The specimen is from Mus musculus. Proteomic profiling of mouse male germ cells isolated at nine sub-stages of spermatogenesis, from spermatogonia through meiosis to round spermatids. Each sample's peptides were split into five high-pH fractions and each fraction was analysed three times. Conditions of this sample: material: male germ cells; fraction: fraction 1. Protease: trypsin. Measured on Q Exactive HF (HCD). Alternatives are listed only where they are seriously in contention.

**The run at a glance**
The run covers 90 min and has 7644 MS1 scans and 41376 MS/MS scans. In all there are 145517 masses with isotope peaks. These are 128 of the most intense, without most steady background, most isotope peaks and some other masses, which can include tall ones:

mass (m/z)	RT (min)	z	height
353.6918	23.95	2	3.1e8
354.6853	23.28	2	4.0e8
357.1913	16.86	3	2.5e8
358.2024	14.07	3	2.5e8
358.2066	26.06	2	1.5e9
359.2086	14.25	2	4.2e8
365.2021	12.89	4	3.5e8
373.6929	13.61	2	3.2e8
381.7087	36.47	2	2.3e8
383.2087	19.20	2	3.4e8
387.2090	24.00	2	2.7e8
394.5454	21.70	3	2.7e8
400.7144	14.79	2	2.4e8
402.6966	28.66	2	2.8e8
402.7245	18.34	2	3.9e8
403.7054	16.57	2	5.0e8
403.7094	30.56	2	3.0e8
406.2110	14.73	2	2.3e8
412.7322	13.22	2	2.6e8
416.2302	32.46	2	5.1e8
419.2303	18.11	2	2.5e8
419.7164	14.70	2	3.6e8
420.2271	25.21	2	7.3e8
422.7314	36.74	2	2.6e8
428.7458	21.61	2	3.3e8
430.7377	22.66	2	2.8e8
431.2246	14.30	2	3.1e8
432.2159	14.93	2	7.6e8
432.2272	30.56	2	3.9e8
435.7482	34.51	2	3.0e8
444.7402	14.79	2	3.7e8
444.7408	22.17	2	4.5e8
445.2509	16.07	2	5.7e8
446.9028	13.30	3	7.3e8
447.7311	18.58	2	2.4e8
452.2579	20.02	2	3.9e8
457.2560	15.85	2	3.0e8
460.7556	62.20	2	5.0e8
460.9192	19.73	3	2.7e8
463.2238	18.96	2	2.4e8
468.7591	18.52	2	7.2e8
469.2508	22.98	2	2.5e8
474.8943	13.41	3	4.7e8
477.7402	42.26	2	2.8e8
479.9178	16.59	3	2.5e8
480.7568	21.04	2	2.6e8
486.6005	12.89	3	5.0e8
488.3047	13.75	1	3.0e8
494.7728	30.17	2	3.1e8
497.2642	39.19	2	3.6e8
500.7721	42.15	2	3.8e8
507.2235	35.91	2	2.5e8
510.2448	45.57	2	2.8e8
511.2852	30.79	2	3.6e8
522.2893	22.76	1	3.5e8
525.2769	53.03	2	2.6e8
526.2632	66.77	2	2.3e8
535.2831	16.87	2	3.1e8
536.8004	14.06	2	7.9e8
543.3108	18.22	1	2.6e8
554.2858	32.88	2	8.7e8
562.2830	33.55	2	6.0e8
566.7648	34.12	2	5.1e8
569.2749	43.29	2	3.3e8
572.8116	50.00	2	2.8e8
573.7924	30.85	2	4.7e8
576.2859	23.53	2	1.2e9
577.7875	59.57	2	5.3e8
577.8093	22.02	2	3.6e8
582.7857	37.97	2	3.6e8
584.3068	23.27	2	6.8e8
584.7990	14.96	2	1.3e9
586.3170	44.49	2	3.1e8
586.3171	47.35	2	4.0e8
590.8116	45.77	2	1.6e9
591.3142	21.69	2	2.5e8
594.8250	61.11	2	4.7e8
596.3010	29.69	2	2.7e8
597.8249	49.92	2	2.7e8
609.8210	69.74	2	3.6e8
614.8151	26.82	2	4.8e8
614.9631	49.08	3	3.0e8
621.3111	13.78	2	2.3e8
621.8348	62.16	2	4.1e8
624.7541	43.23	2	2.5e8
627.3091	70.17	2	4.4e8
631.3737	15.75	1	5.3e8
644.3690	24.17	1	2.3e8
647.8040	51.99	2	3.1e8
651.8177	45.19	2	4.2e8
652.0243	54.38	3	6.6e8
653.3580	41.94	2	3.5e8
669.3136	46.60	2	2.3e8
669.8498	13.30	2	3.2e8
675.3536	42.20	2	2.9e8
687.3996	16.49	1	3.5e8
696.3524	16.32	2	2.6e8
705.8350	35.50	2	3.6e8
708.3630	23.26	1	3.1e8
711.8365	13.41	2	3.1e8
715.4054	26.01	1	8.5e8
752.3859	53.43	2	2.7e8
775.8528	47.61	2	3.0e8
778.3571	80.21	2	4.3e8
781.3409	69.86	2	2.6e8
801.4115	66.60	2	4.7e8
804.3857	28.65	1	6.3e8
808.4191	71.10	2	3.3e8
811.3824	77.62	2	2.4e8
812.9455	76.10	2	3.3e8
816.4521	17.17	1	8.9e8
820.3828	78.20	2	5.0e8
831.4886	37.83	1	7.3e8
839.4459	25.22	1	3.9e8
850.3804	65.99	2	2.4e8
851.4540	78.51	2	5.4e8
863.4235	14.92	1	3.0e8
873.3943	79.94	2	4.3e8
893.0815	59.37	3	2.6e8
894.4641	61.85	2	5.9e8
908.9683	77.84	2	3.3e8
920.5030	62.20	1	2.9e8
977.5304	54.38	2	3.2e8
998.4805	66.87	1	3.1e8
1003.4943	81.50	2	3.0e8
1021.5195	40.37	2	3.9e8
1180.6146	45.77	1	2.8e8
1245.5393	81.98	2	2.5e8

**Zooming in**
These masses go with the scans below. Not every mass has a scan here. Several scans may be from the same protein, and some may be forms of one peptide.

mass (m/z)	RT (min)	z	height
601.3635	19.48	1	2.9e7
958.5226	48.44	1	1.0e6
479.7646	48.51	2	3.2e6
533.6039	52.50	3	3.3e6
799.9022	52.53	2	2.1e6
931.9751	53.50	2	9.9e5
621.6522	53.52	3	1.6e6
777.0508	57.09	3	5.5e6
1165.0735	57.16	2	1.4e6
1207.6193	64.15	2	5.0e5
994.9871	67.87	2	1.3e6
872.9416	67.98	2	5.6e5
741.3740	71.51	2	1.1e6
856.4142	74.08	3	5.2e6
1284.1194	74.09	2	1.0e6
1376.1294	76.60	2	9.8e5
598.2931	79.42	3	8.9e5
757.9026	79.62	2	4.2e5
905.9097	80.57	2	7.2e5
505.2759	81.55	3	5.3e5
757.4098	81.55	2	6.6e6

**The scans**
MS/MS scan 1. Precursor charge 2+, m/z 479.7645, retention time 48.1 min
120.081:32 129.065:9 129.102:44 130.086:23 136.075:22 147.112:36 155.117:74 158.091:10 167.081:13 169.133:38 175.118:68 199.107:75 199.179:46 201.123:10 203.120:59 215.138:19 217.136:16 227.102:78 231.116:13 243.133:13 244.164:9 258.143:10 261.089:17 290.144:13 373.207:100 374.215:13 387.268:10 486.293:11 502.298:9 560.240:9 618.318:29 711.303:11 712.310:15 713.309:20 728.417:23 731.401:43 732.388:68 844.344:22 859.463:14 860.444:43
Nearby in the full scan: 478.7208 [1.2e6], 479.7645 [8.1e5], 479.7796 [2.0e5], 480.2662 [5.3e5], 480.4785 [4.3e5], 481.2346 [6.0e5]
Marked peaks:
* 373.21 = y3
* 203.12 = a2
* 129.10 = y1-H2O
* 147.11 = y1
* 728.42 = y6
* 130.09 = y1-NH3
* 859.46 = y7
* 231.12 = b2
* 486.29 = y4
* 258.14 = y2-H2O
Top hit: VMELLPEK (99%)
From: Rab3 GTPase-activating protein non-catalytic subunit (Rab3gap2, Q8BMG7)

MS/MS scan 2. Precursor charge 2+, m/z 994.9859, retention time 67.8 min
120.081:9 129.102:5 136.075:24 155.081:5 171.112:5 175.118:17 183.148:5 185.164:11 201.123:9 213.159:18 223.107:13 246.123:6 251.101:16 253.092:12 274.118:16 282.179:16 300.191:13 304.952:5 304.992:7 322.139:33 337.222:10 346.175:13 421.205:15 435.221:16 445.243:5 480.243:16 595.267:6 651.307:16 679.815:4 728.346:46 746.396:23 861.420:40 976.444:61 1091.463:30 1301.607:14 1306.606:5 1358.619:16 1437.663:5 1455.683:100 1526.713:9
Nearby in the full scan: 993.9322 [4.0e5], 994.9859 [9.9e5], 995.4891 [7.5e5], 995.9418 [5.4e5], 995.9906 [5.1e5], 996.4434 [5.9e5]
Marked peaks:
* 1455.68 = y13
* 976.44 = y8
* 728.35 = y13 2+
* 861.42 = y7
* 322.14 = internal-SYA
* 1091.46 = y9
* 136.08 = Y immonium
* 746.40 = y6
* 213.16 = b2
* 175.12 = y1
* 651.31 = y11 2+
* 251.10 = internal-SY
* 1358.62 = y12
* 282.18 = b3-H2O
* 480.24 = internal-PGPLD
* 435.22 = internal-LSYA
* 1301.61 = y11
* 223.11 = internal-SY-CO
* 300.19 = b3
* 185.16 = a2
* 201.12 = internal-LS
* 1526.71 = y14
* 595.27 = internal-PGPLDN(+0.98)
* 155.08 = internal-PG
* 445.24 = b4-H2O
* 1437.66 = y13-H2O
* 679.82 = y12 2+
Top hit: VLSYAPGPLDN(+0.98)DMQQLAR (99%)
From: Sepiapterin reductase (Spr, Q64105)

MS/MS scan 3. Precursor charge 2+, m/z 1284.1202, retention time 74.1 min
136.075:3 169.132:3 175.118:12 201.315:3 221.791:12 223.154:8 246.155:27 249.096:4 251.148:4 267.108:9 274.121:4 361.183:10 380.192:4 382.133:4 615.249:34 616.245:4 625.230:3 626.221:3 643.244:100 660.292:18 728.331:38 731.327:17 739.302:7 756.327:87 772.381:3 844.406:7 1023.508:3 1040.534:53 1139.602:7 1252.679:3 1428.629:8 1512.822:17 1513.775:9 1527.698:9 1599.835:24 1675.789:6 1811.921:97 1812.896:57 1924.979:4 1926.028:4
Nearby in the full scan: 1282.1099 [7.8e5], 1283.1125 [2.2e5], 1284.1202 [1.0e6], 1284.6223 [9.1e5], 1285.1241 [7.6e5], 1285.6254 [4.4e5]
Marked peaks:
* 643.24 = b5
* 1811.92 = y17
* 756.33 = b6
* 1040.53 = y10
* 728.33 = a6
* 615.25 = a5
* 246.16 = y2
* 1599.84 = y15
* 660.29 = y6
* 1512.82 = y14
* 731.33 = y7
* 175.12 = y1
* 361.18 = y3
* 1527.70 = b13
* 267.11 = internal-EH
* 223.15 = internal-HI-CO
* 1428.63 = b12
* 1139.60 = y11
* 844.41 = y8
* 739.30 = b6-NH3
* 251.15 = internal-HI
* 249.10 = internal-EH-H2O
* 380.19 = internal-EHI
* 1924.98 = y18
* 382.13 = internal-DEH
* 626.22 = b5-NH3
* 1252.68 = y12
* 625.23 = b5-H2O
* 136.08 = Y immonium
* 1023.51 = y10-NH3
Top hit: FNDEHIPDSPYLVPVIAPSDDAR (99%)
From: Filamin-B (Flnb, Q80X90)

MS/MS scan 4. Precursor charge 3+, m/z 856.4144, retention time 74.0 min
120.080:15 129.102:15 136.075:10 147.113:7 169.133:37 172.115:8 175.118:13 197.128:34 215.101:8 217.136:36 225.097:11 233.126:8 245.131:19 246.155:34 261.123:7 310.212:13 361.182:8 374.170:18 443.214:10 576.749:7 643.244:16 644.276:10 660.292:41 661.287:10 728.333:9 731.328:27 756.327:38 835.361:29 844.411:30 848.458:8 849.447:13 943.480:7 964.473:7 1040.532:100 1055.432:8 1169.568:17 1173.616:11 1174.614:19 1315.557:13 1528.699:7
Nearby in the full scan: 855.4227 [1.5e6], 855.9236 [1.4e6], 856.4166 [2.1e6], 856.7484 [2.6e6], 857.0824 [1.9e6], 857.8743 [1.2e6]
Same neutral mass as scan 3, in a different charge state and at about the same time. The peaks in common include that scan's b6, y1, y2, y3, y6, y7, y8 and y10.
Marked peaks:
* 1040.53 = y10
* 660.29 = y6
* 756.33 = b6
* 169.13 = internal-VP-CO
* 246.16 = y2
* 197.13 = internal-VP
* 844.41 = y8
* 731.33 = y7
* 643.24 = b5
* 120.08 = F immonium
* 1315.56 = b11
* 310.21 = internal-LVP
* 175.12 = y1
* 136.08 = Y immonium
* 728.33 = a6
* 361.18 = y3
* 233.13 = internal-PY-CO
* 1055.43 = b9
* 261.12 = internal-PY
* 943.48 = y9
* 576.75 = b10 2+
Top hit: FNDEHIPDSPYLVPVIAPSDDAR (99%)
From: Filamin-B (Flnb, Q80X90)

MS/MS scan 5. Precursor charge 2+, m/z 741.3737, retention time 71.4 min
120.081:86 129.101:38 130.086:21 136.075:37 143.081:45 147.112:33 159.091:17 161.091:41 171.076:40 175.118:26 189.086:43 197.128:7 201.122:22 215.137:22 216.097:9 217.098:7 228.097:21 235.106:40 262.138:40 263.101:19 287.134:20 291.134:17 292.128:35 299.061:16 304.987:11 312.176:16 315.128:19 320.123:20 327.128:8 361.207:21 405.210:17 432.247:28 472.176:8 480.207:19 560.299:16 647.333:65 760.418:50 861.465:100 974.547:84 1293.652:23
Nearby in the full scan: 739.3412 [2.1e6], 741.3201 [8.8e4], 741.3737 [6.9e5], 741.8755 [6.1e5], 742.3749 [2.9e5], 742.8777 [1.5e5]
Marked peaks:
* 861.47 = y8
* 120.08 = F immonium
* 974.55 = y9
* 647.33 = y6
* 760.42 = y7
* 189.09 = b2
* 161.09 = a2
* 171.08 = b2-H2O
* 262.14 = y2
* 235.11 = internal-N(+0.98)F-CO
* 129.10 = y1-H2O
* 147.11 = y1
* 432.25 = y4
* 1293.65 = y12
* 215.14 = internal-LT
* 201.12 = internal-LS
* 228.10 = b3-H2O
* 130.09 = y1-NH3
* 361.21 = y3
* 320.12 = internal-GN(+0.98)F
* 287.13 = internal-SQA
* 263.10 = internal-N(+0.98)F
* 560.30 = y5
* 216.10 = internal-SQ
* 197.13 = internal-LT-H2O
Top hit: STGN(+0.98)FLTLSQAVDK (98%)
From: Leucine--tRNA ligase, cytoplasmic (Lars1, Q8BMJ2)

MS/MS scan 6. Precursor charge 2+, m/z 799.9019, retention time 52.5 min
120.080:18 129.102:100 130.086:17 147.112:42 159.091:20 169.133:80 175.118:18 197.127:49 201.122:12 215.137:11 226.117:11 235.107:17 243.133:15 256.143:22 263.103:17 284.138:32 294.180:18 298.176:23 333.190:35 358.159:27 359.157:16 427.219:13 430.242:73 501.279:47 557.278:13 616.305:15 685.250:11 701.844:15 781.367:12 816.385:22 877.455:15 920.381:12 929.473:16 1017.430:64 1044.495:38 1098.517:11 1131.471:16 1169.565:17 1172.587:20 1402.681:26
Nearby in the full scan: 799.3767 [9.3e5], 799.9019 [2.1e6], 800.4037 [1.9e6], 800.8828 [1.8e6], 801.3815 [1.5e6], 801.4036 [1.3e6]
Marked peaks:
* 129.10 = y1-H2O
* 169.13 = a2
* 430.24 = y3
* 197.13 = b2
* 501.28 = y4
* 147.11 = y1
* 1044.50 = y9
* 333.19 = y2
* 284.14 = internal-PW
* 1402.68 = y12
* 298.18 = b3
* 816.39 = y7
* 256.14 = internal-PW-CO
* 159.09 = W immonium
* 1172.59 = y10
* 130.09 = y1-NH3
* 1169.57 = b11
* 929.47 = y8
* 701.84 = y12 2+
* 616.31 = y5
* 427.22 = b4
* 201.12 = internal-VT
* 1098.52 = b10
Top hit: PVTEKDLAEDAPWK (99%)
From: Filamin-B (Flnb, Q80X90)

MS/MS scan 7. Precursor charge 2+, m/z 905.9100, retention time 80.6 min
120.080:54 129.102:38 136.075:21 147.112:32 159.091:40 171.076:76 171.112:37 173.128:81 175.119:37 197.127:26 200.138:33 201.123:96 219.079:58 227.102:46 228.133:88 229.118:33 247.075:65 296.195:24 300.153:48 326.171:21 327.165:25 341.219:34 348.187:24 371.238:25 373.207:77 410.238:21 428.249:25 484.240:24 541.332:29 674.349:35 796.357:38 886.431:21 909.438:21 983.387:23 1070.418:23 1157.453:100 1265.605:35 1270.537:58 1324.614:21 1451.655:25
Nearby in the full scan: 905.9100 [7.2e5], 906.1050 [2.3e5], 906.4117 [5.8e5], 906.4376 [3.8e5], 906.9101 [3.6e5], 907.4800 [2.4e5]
Marked peaks:
* 373.21 = y3
* 247.08 = b2
* 219.08 = a2
* 300.15 = internal-IDA
* 796.36 = y6
* 129.10 = y1-H2O
* 1265.61 = y11
* 147.11 = y1
* 1451.66 = y13
* 484.24 = y4-H2O
* 909.44 = y7
* 136.08 = Y immonium
Top hit: N(+0.98)MIDAGDALIYMEPEK (90%)
From: Leucine--tRNA ligase, cytoplasmic (Lars1, Q8BMJ2)

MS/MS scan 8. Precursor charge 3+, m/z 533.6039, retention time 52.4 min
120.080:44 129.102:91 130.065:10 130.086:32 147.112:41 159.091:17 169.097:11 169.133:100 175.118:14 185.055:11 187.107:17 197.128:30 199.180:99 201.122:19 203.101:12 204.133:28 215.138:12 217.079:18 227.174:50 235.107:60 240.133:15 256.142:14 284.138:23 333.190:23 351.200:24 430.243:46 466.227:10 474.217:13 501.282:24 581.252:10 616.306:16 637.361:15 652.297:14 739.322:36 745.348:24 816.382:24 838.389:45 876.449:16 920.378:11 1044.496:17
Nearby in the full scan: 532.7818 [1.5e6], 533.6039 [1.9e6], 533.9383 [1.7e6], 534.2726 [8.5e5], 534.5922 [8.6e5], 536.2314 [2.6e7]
Same neutral mass as scan 6, at another charge and at about the same time. The peaks in common include scan 6's b2, y1, y2, y3, y4, y5, y7 and y9.
Marked peaks:
* 169.13 = a2
* 129.10 = y1-H2O
* 430.24 = y3
* 147.11 = y1
* 130.09 = y1-NH3
* 197.13 = b2
* 816.38 = y7
* 745.35 = y6
* 501.28 = y4
* 333.19 = y2
* 159.09 = W immonium
* 1044.50 = y9
* 616.31 = y5
* 474.22 = internal-TEKD
Top hit: PVTEKDLAEDAPWK (99%)
From: Filamin-B (Flnb, Q80X90)

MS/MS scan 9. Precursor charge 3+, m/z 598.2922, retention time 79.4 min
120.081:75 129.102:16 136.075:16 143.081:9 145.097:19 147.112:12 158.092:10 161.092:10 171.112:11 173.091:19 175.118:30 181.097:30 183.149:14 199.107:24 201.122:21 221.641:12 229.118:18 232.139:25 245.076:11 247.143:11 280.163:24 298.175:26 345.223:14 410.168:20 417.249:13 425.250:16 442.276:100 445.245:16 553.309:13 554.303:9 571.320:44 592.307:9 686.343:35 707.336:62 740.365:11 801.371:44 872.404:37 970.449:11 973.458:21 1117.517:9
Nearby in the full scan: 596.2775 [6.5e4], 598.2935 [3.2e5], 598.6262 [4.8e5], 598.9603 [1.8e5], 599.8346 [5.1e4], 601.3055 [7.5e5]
Marked peaks: no ion series assigned
Top hit: unidentified

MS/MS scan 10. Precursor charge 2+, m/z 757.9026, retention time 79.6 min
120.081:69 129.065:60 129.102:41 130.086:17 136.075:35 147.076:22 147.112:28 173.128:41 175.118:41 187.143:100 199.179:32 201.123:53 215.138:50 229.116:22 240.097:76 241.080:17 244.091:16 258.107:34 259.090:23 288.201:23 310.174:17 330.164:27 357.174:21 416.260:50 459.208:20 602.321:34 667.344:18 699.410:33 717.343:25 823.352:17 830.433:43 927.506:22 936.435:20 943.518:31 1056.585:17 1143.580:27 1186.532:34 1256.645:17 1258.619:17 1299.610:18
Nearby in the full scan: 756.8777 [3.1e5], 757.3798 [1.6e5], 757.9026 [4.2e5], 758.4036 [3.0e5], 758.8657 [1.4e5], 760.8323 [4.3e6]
Marked peaks:
* 201.12 = b2
* 416.26 = y3
* 830.43 = y7
* 173.13 = a2
* 175.12 = y1
* 602.32 = y5
* 943.52 = y8
* 330.16 = b3
* 717.34 = y6
* 288.20 = y2
* 357.17 = internal-N(+0.98)QL
* 459.21 = b4
Top hit: SLEELLLDAN(+0.98)QLR (98%)
From: Protein scribble homolog (Scrib, Q80U72) (or a close relative)

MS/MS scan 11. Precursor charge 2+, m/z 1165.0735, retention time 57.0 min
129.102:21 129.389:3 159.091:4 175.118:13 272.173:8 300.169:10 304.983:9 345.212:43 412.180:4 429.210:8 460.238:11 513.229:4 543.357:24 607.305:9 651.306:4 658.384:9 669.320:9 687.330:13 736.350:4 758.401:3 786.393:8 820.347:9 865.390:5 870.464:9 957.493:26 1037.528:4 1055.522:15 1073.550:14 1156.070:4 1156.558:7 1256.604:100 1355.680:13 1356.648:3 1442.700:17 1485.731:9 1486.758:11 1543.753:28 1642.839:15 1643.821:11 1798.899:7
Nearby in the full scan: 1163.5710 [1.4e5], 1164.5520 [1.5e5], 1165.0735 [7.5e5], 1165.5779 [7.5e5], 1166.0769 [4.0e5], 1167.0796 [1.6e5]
Marked peaks:
* 1256.60 = y12
* 1543.75 = y15
* 957.49 = y9
* 543.36 = y5
* 1442.70 = y14
* 1055.52 = b11-H2O
* 1073.55 = b11
* 1355.68 = y13
* 175.12 = y1
* 687.33 = b7
* 669.32 = b7-H2O
* 658.38 = y6
* 870.46 = y8
* 786.39 = b8
* 1798.90 = y18
* 1156.56 = precursor-NH3 2+
* 513.23 = b5-H2O
* 412.18 = b4-H2O
* 1156.07 = precursor-H2O 2+
* 758.40 = a8
Top hit: EDKGTGVVTSVPSDSPDDLAALR (99%)
From: Leucine--tRNA ligase, cytoplasmic (Lars1, Q8BMJ2)

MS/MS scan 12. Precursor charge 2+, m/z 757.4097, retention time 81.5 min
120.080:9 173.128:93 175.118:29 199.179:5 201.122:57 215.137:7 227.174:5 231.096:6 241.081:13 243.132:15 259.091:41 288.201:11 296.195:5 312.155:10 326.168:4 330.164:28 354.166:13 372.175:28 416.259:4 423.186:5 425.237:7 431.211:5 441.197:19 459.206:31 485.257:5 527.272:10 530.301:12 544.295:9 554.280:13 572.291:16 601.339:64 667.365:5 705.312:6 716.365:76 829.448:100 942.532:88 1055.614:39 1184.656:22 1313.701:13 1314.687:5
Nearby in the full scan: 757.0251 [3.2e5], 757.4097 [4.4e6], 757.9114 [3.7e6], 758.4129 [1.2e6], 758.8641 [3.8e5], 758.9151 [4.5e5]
Relative to scan 10, the neutral mass is about 0.99 Da lighter. The peaks in common include scan 10's b2, b3, b4, y1, y2 and y3. Shifted by that mass: scan 10's y5 to 601.34, y6 to 716.37, y7 to 829.45, y8 to 942.53.
Marked peaks:
* 829.45 = y7
* 173.13 = a2
* 942.53 = y8
* 716.37 = y6
* 601.34 = y5
* 201.12 = b2
* 259.09 = internal-EE
* 1055.61 = y9
* 459.21 = b4
* 175.12 = y1
* 330.16 = b3
* 372.18 = internal-LEE
* 1184.66 = y10
* 441.20 = b4-H2O
* 572.29 = b5
* 243.13 = internal-LE
* 554.28 = b5-H2O
* 241.08 = internal-EE-H2O
* 1313.70 = y11
* 354.17 = internal-LEE-H2O
* 530.30 = y4
* 288.20 = y2
* 312.16 = b3-H2O
* 544.30 = a5
* 215.14 = internal-LE-CO
* 231.10 = internal-EE-CO
* 431.21 = a4
* 667.37 = b6-H2O
* 227.17 = internal-LL
* 199.18 = internal-LL-CO
* 485.26 = internal-LEEL
* 416.26 = y3
Top hit: SLEELLLDANQLR (99%)
From: Protein scribble homolog (Scrib, Q80U72) (or a close relative)

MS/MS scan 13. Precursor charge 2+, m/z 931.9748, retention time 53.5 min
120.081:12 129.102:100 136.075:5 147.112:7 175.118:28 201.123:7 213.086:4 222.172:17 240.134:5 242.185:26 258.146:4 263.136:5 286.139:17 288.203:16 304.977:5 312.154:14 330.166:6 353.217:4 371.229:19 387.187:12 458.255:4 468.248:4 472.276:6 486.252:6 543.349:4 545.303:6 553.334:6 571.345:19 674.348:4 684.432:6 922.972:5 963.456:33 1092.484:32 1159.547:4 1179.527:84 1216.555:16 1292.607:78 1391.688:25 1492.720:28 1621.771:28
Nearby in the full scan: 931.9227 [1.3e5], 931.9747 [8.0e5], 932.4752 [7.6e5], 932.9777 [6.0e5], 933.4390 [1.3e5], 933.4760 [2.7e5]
Marked peaks:
* 1179.53 = y10
* 1292.61 = y11
* 963.46 = y8
* 1621.77 = y14
* 175.12 = y1
* 1492.72 = y13
* 242.19 = b2
* 1391.69 = y12
* 371.23 = b3
* 571.35 = b5
* 288.20 = y2
* 312.15 = internal-ETV-H2O
* 387.19 = internal-LSEG
* 201.12 = internal-TV
* 330.17 = internal-ETV
* 545.30 = y4
* 553.33 = b5-H2O
* 472.28 = b4
* 684.43 = b6
* 240.13 = internal-KE-H2O
* 922.97 = precursor-H2O 2+
* 258.15 = internal-KE
* 674.35 = y5
* 353.22 = b3-H2O
* 543.35 = a5
Top hit: LKETVLSEGTMEQELR (99%)
From: Dedicator of cytokinesis protein 6 (Dock6, Q8VDR9)

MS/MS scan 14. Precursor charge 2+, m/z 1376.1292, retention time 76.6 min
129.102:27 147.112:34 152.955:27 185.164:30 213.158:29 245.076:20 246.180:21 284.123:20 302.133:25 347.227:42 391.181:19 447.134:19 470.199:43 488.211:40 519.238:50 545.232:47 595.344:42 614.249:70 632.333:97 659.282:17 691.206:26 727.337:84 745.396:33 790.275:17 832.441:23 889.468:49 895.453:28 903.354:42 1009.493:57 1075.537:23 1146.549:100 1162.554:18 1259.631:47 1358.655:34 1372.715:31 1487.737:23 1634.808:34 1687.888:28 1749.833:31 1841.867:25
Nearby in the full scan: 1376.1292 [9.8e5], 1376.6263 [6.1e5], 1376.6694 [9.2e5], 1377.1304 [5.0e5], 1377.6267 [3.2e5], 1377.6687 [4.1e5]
Marked peaks:
* 1146.55 = y10
* 1009.49 = y9
* 1259.63 = y11
* 595.34 = y5
* 903.35 = b8
* 347.23 = y3
* 1634.81 = y14
* 147.11 = y1
* 1372.72 = y12
* 1749.83 = y15
* 185.16 = a2
* 213.16 = b2
* 895.45 = y8
* 129.10 = y1-H2O
* 1487.74 = y13
* 246.18 = y2
* 245.08 = internal-DE
* 447.13 = internal-SDDE
* 659.28 = b6
Top hit: VLSDDEEDVDFDIIHNANDTFTVK (99%)
From: Filamin-B (Flnb, Q80X90)

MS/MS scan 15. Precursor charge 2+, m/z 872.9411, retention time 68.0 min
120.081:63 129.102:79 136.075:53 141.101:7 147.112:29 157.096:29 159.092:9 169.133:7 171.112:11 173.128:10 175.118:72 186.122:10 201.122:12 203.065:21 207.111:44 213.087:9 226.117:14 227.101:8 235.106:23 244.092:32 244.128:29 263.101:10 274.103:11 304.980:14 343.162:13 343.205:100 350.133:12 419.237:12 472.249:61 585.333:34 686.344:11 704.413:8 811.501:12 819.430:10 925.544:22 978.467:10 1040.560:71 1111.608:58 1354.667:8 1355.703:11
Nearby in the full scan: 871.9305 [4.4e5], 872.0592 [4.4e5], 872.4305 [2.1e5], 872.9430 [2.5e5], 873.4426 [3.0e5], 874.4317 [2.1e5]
Marked peaks:
* 343.21 = y3
* 129.10 = a2
* 175.12 = y1
* 1040.56 = y9
* 120.08 = F immonium
* 472.25 = y4
* 1111.61 = y10
* 207.11 = internal-SF-CO
* 585.33 = y5
* 244.09 = internal-DQ
* 157.10 = b2
* 244.13 = b3
* 235.11 = internal-SF
* 925.54 = y8
* 226.12 = b3-H2O
* 343.16 = internal-N(+0.98)NL
* 350.13 = internal-SFD
* 811.50 = y7
* 263.10 = internal-FD
* 227.10 = internal-EP
Top hit: GVSFDQAN(+0.98)NLLIEPAR (95%)
From: Protein scribble homolog (Scrib, Q80U72)

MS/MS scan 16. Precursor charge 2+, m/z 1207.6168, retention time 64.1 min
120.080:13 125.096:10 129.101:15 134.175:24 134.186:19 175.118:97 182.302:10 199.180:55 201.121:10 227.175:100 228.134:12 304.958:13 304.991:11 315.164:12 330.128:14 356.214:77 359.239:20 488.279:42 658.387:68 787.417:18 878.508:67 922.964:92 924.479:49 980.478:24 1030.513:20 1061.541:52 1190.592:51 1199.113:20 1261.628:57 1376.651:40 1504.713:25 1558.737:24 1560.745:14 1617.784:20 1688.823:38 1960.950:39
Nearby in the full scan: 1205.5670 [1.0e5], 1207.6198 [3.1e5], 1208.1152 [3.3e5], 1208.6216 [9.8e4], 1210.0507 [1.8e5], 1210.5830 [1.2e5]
Marked peaks:
* 227.18 = b2
* 175.12 = y1
* 922.96 = y17 2+
* 356.21 = b3
* 658.39 = y6
* 1261.63 = y11
* 199.18 = a2
* 1061.54 = y9
* 1190.59 = y10
* 924.48 = y8
* 488.28 = y4
* 1376.65 = y12
* 1688.82 = y15
* 1504.71 = y13
* 980.48 = y18 2+
* 1199.11 = precursor-NH3 2+
* 1617.78 = y14
* 359.24 = y3
* 787.42 = y7
* 228.13 = internal-GVA
Top hit: LLEVN(+0.98)GVALQDAEHHEAVEALR (90%)
From: Protein scribble homolog (Scrib, Q80U72)

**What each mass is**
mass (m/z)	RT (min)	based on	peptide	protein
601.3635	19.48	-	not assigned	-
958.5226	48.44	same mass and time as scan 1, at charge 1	VMELLPEK	Rab3gap2
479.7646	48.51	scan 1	VMELLPEK	Rab3gap2
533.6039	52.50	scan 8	PVTEKDLAEDAPWK	Flnb
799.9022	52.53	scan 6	PVTEKDLAEDAPWK	Flnb
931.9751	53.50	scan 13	LKETVLSEGTMEQELR	Dock6
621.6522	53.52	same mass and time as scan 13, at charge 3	LKETVLSEGTMEQELR	Dock6
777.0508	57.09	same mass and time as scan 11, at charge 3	EDKGTGVVTSVPSDSPDDLAALR	Lars1
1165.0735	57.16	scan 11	EDKGTGVVTSVPSDSPDDLAALR	Lars1
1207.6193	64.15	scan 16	LLEVN(+0.98)GVALQDAEHHEAVEALR	Scrib
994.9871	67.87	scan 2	VLSYAPGPLDN(+0.98)DMQQLAR	Spr
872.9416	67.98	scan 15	GVSFDQAN(+0.98)NLLIEPAR	Scrib
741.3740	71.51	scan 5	STGN(+0.98)FLTLSQAVDK	Lars1
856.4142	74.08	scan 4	FNDEHIPDSPYLVPVIAPSDDAR	Flnb
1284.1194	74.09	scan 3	FNDEHIPDSPYLVPVIAPSDDAR	Flnb
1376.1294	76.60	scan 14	VLSDDEEDVDFDIIHNANDTFTVK	Flnb
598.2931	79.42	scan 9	not assigned	-
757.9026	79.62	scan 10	SLEELLLDAN(+0.98)QLR	Scrib (or a close relative)
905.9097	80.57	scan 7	N(+0.98)MIDAGDALIYMEPEK	Lars1
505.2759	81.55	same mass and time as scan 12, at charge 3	SLEELLLDANQLR	Scrib (or a close relative)
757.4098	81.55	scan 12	SLEELLLDANQLR	Scrib (or a close relative)

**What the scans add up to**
- Scans 3, 4, 6, 8 and 14: 3 peptides of Filamin-B (Flnb, Q80X90). These scans cover residues 2-15, 787-810 and 2266-2288 of its 2602 residues.
- Scans 5, 7 and 11: 3 peptides of Leucine--tRNA ligase, cytoplasmic (Lars1, Q8BMJ2). These scans cover residues 384-406, 499-514 and 722-735 of its 1178 residues.
- Scans 10, 12, 15 and 16: 3 peptides of Protein scribble homolog (Scrib, Q80U72). These scans cover residues 37-49, 692-707 and 766-787 of its 1665 residues. 1 of the peptides could also come from a close relative.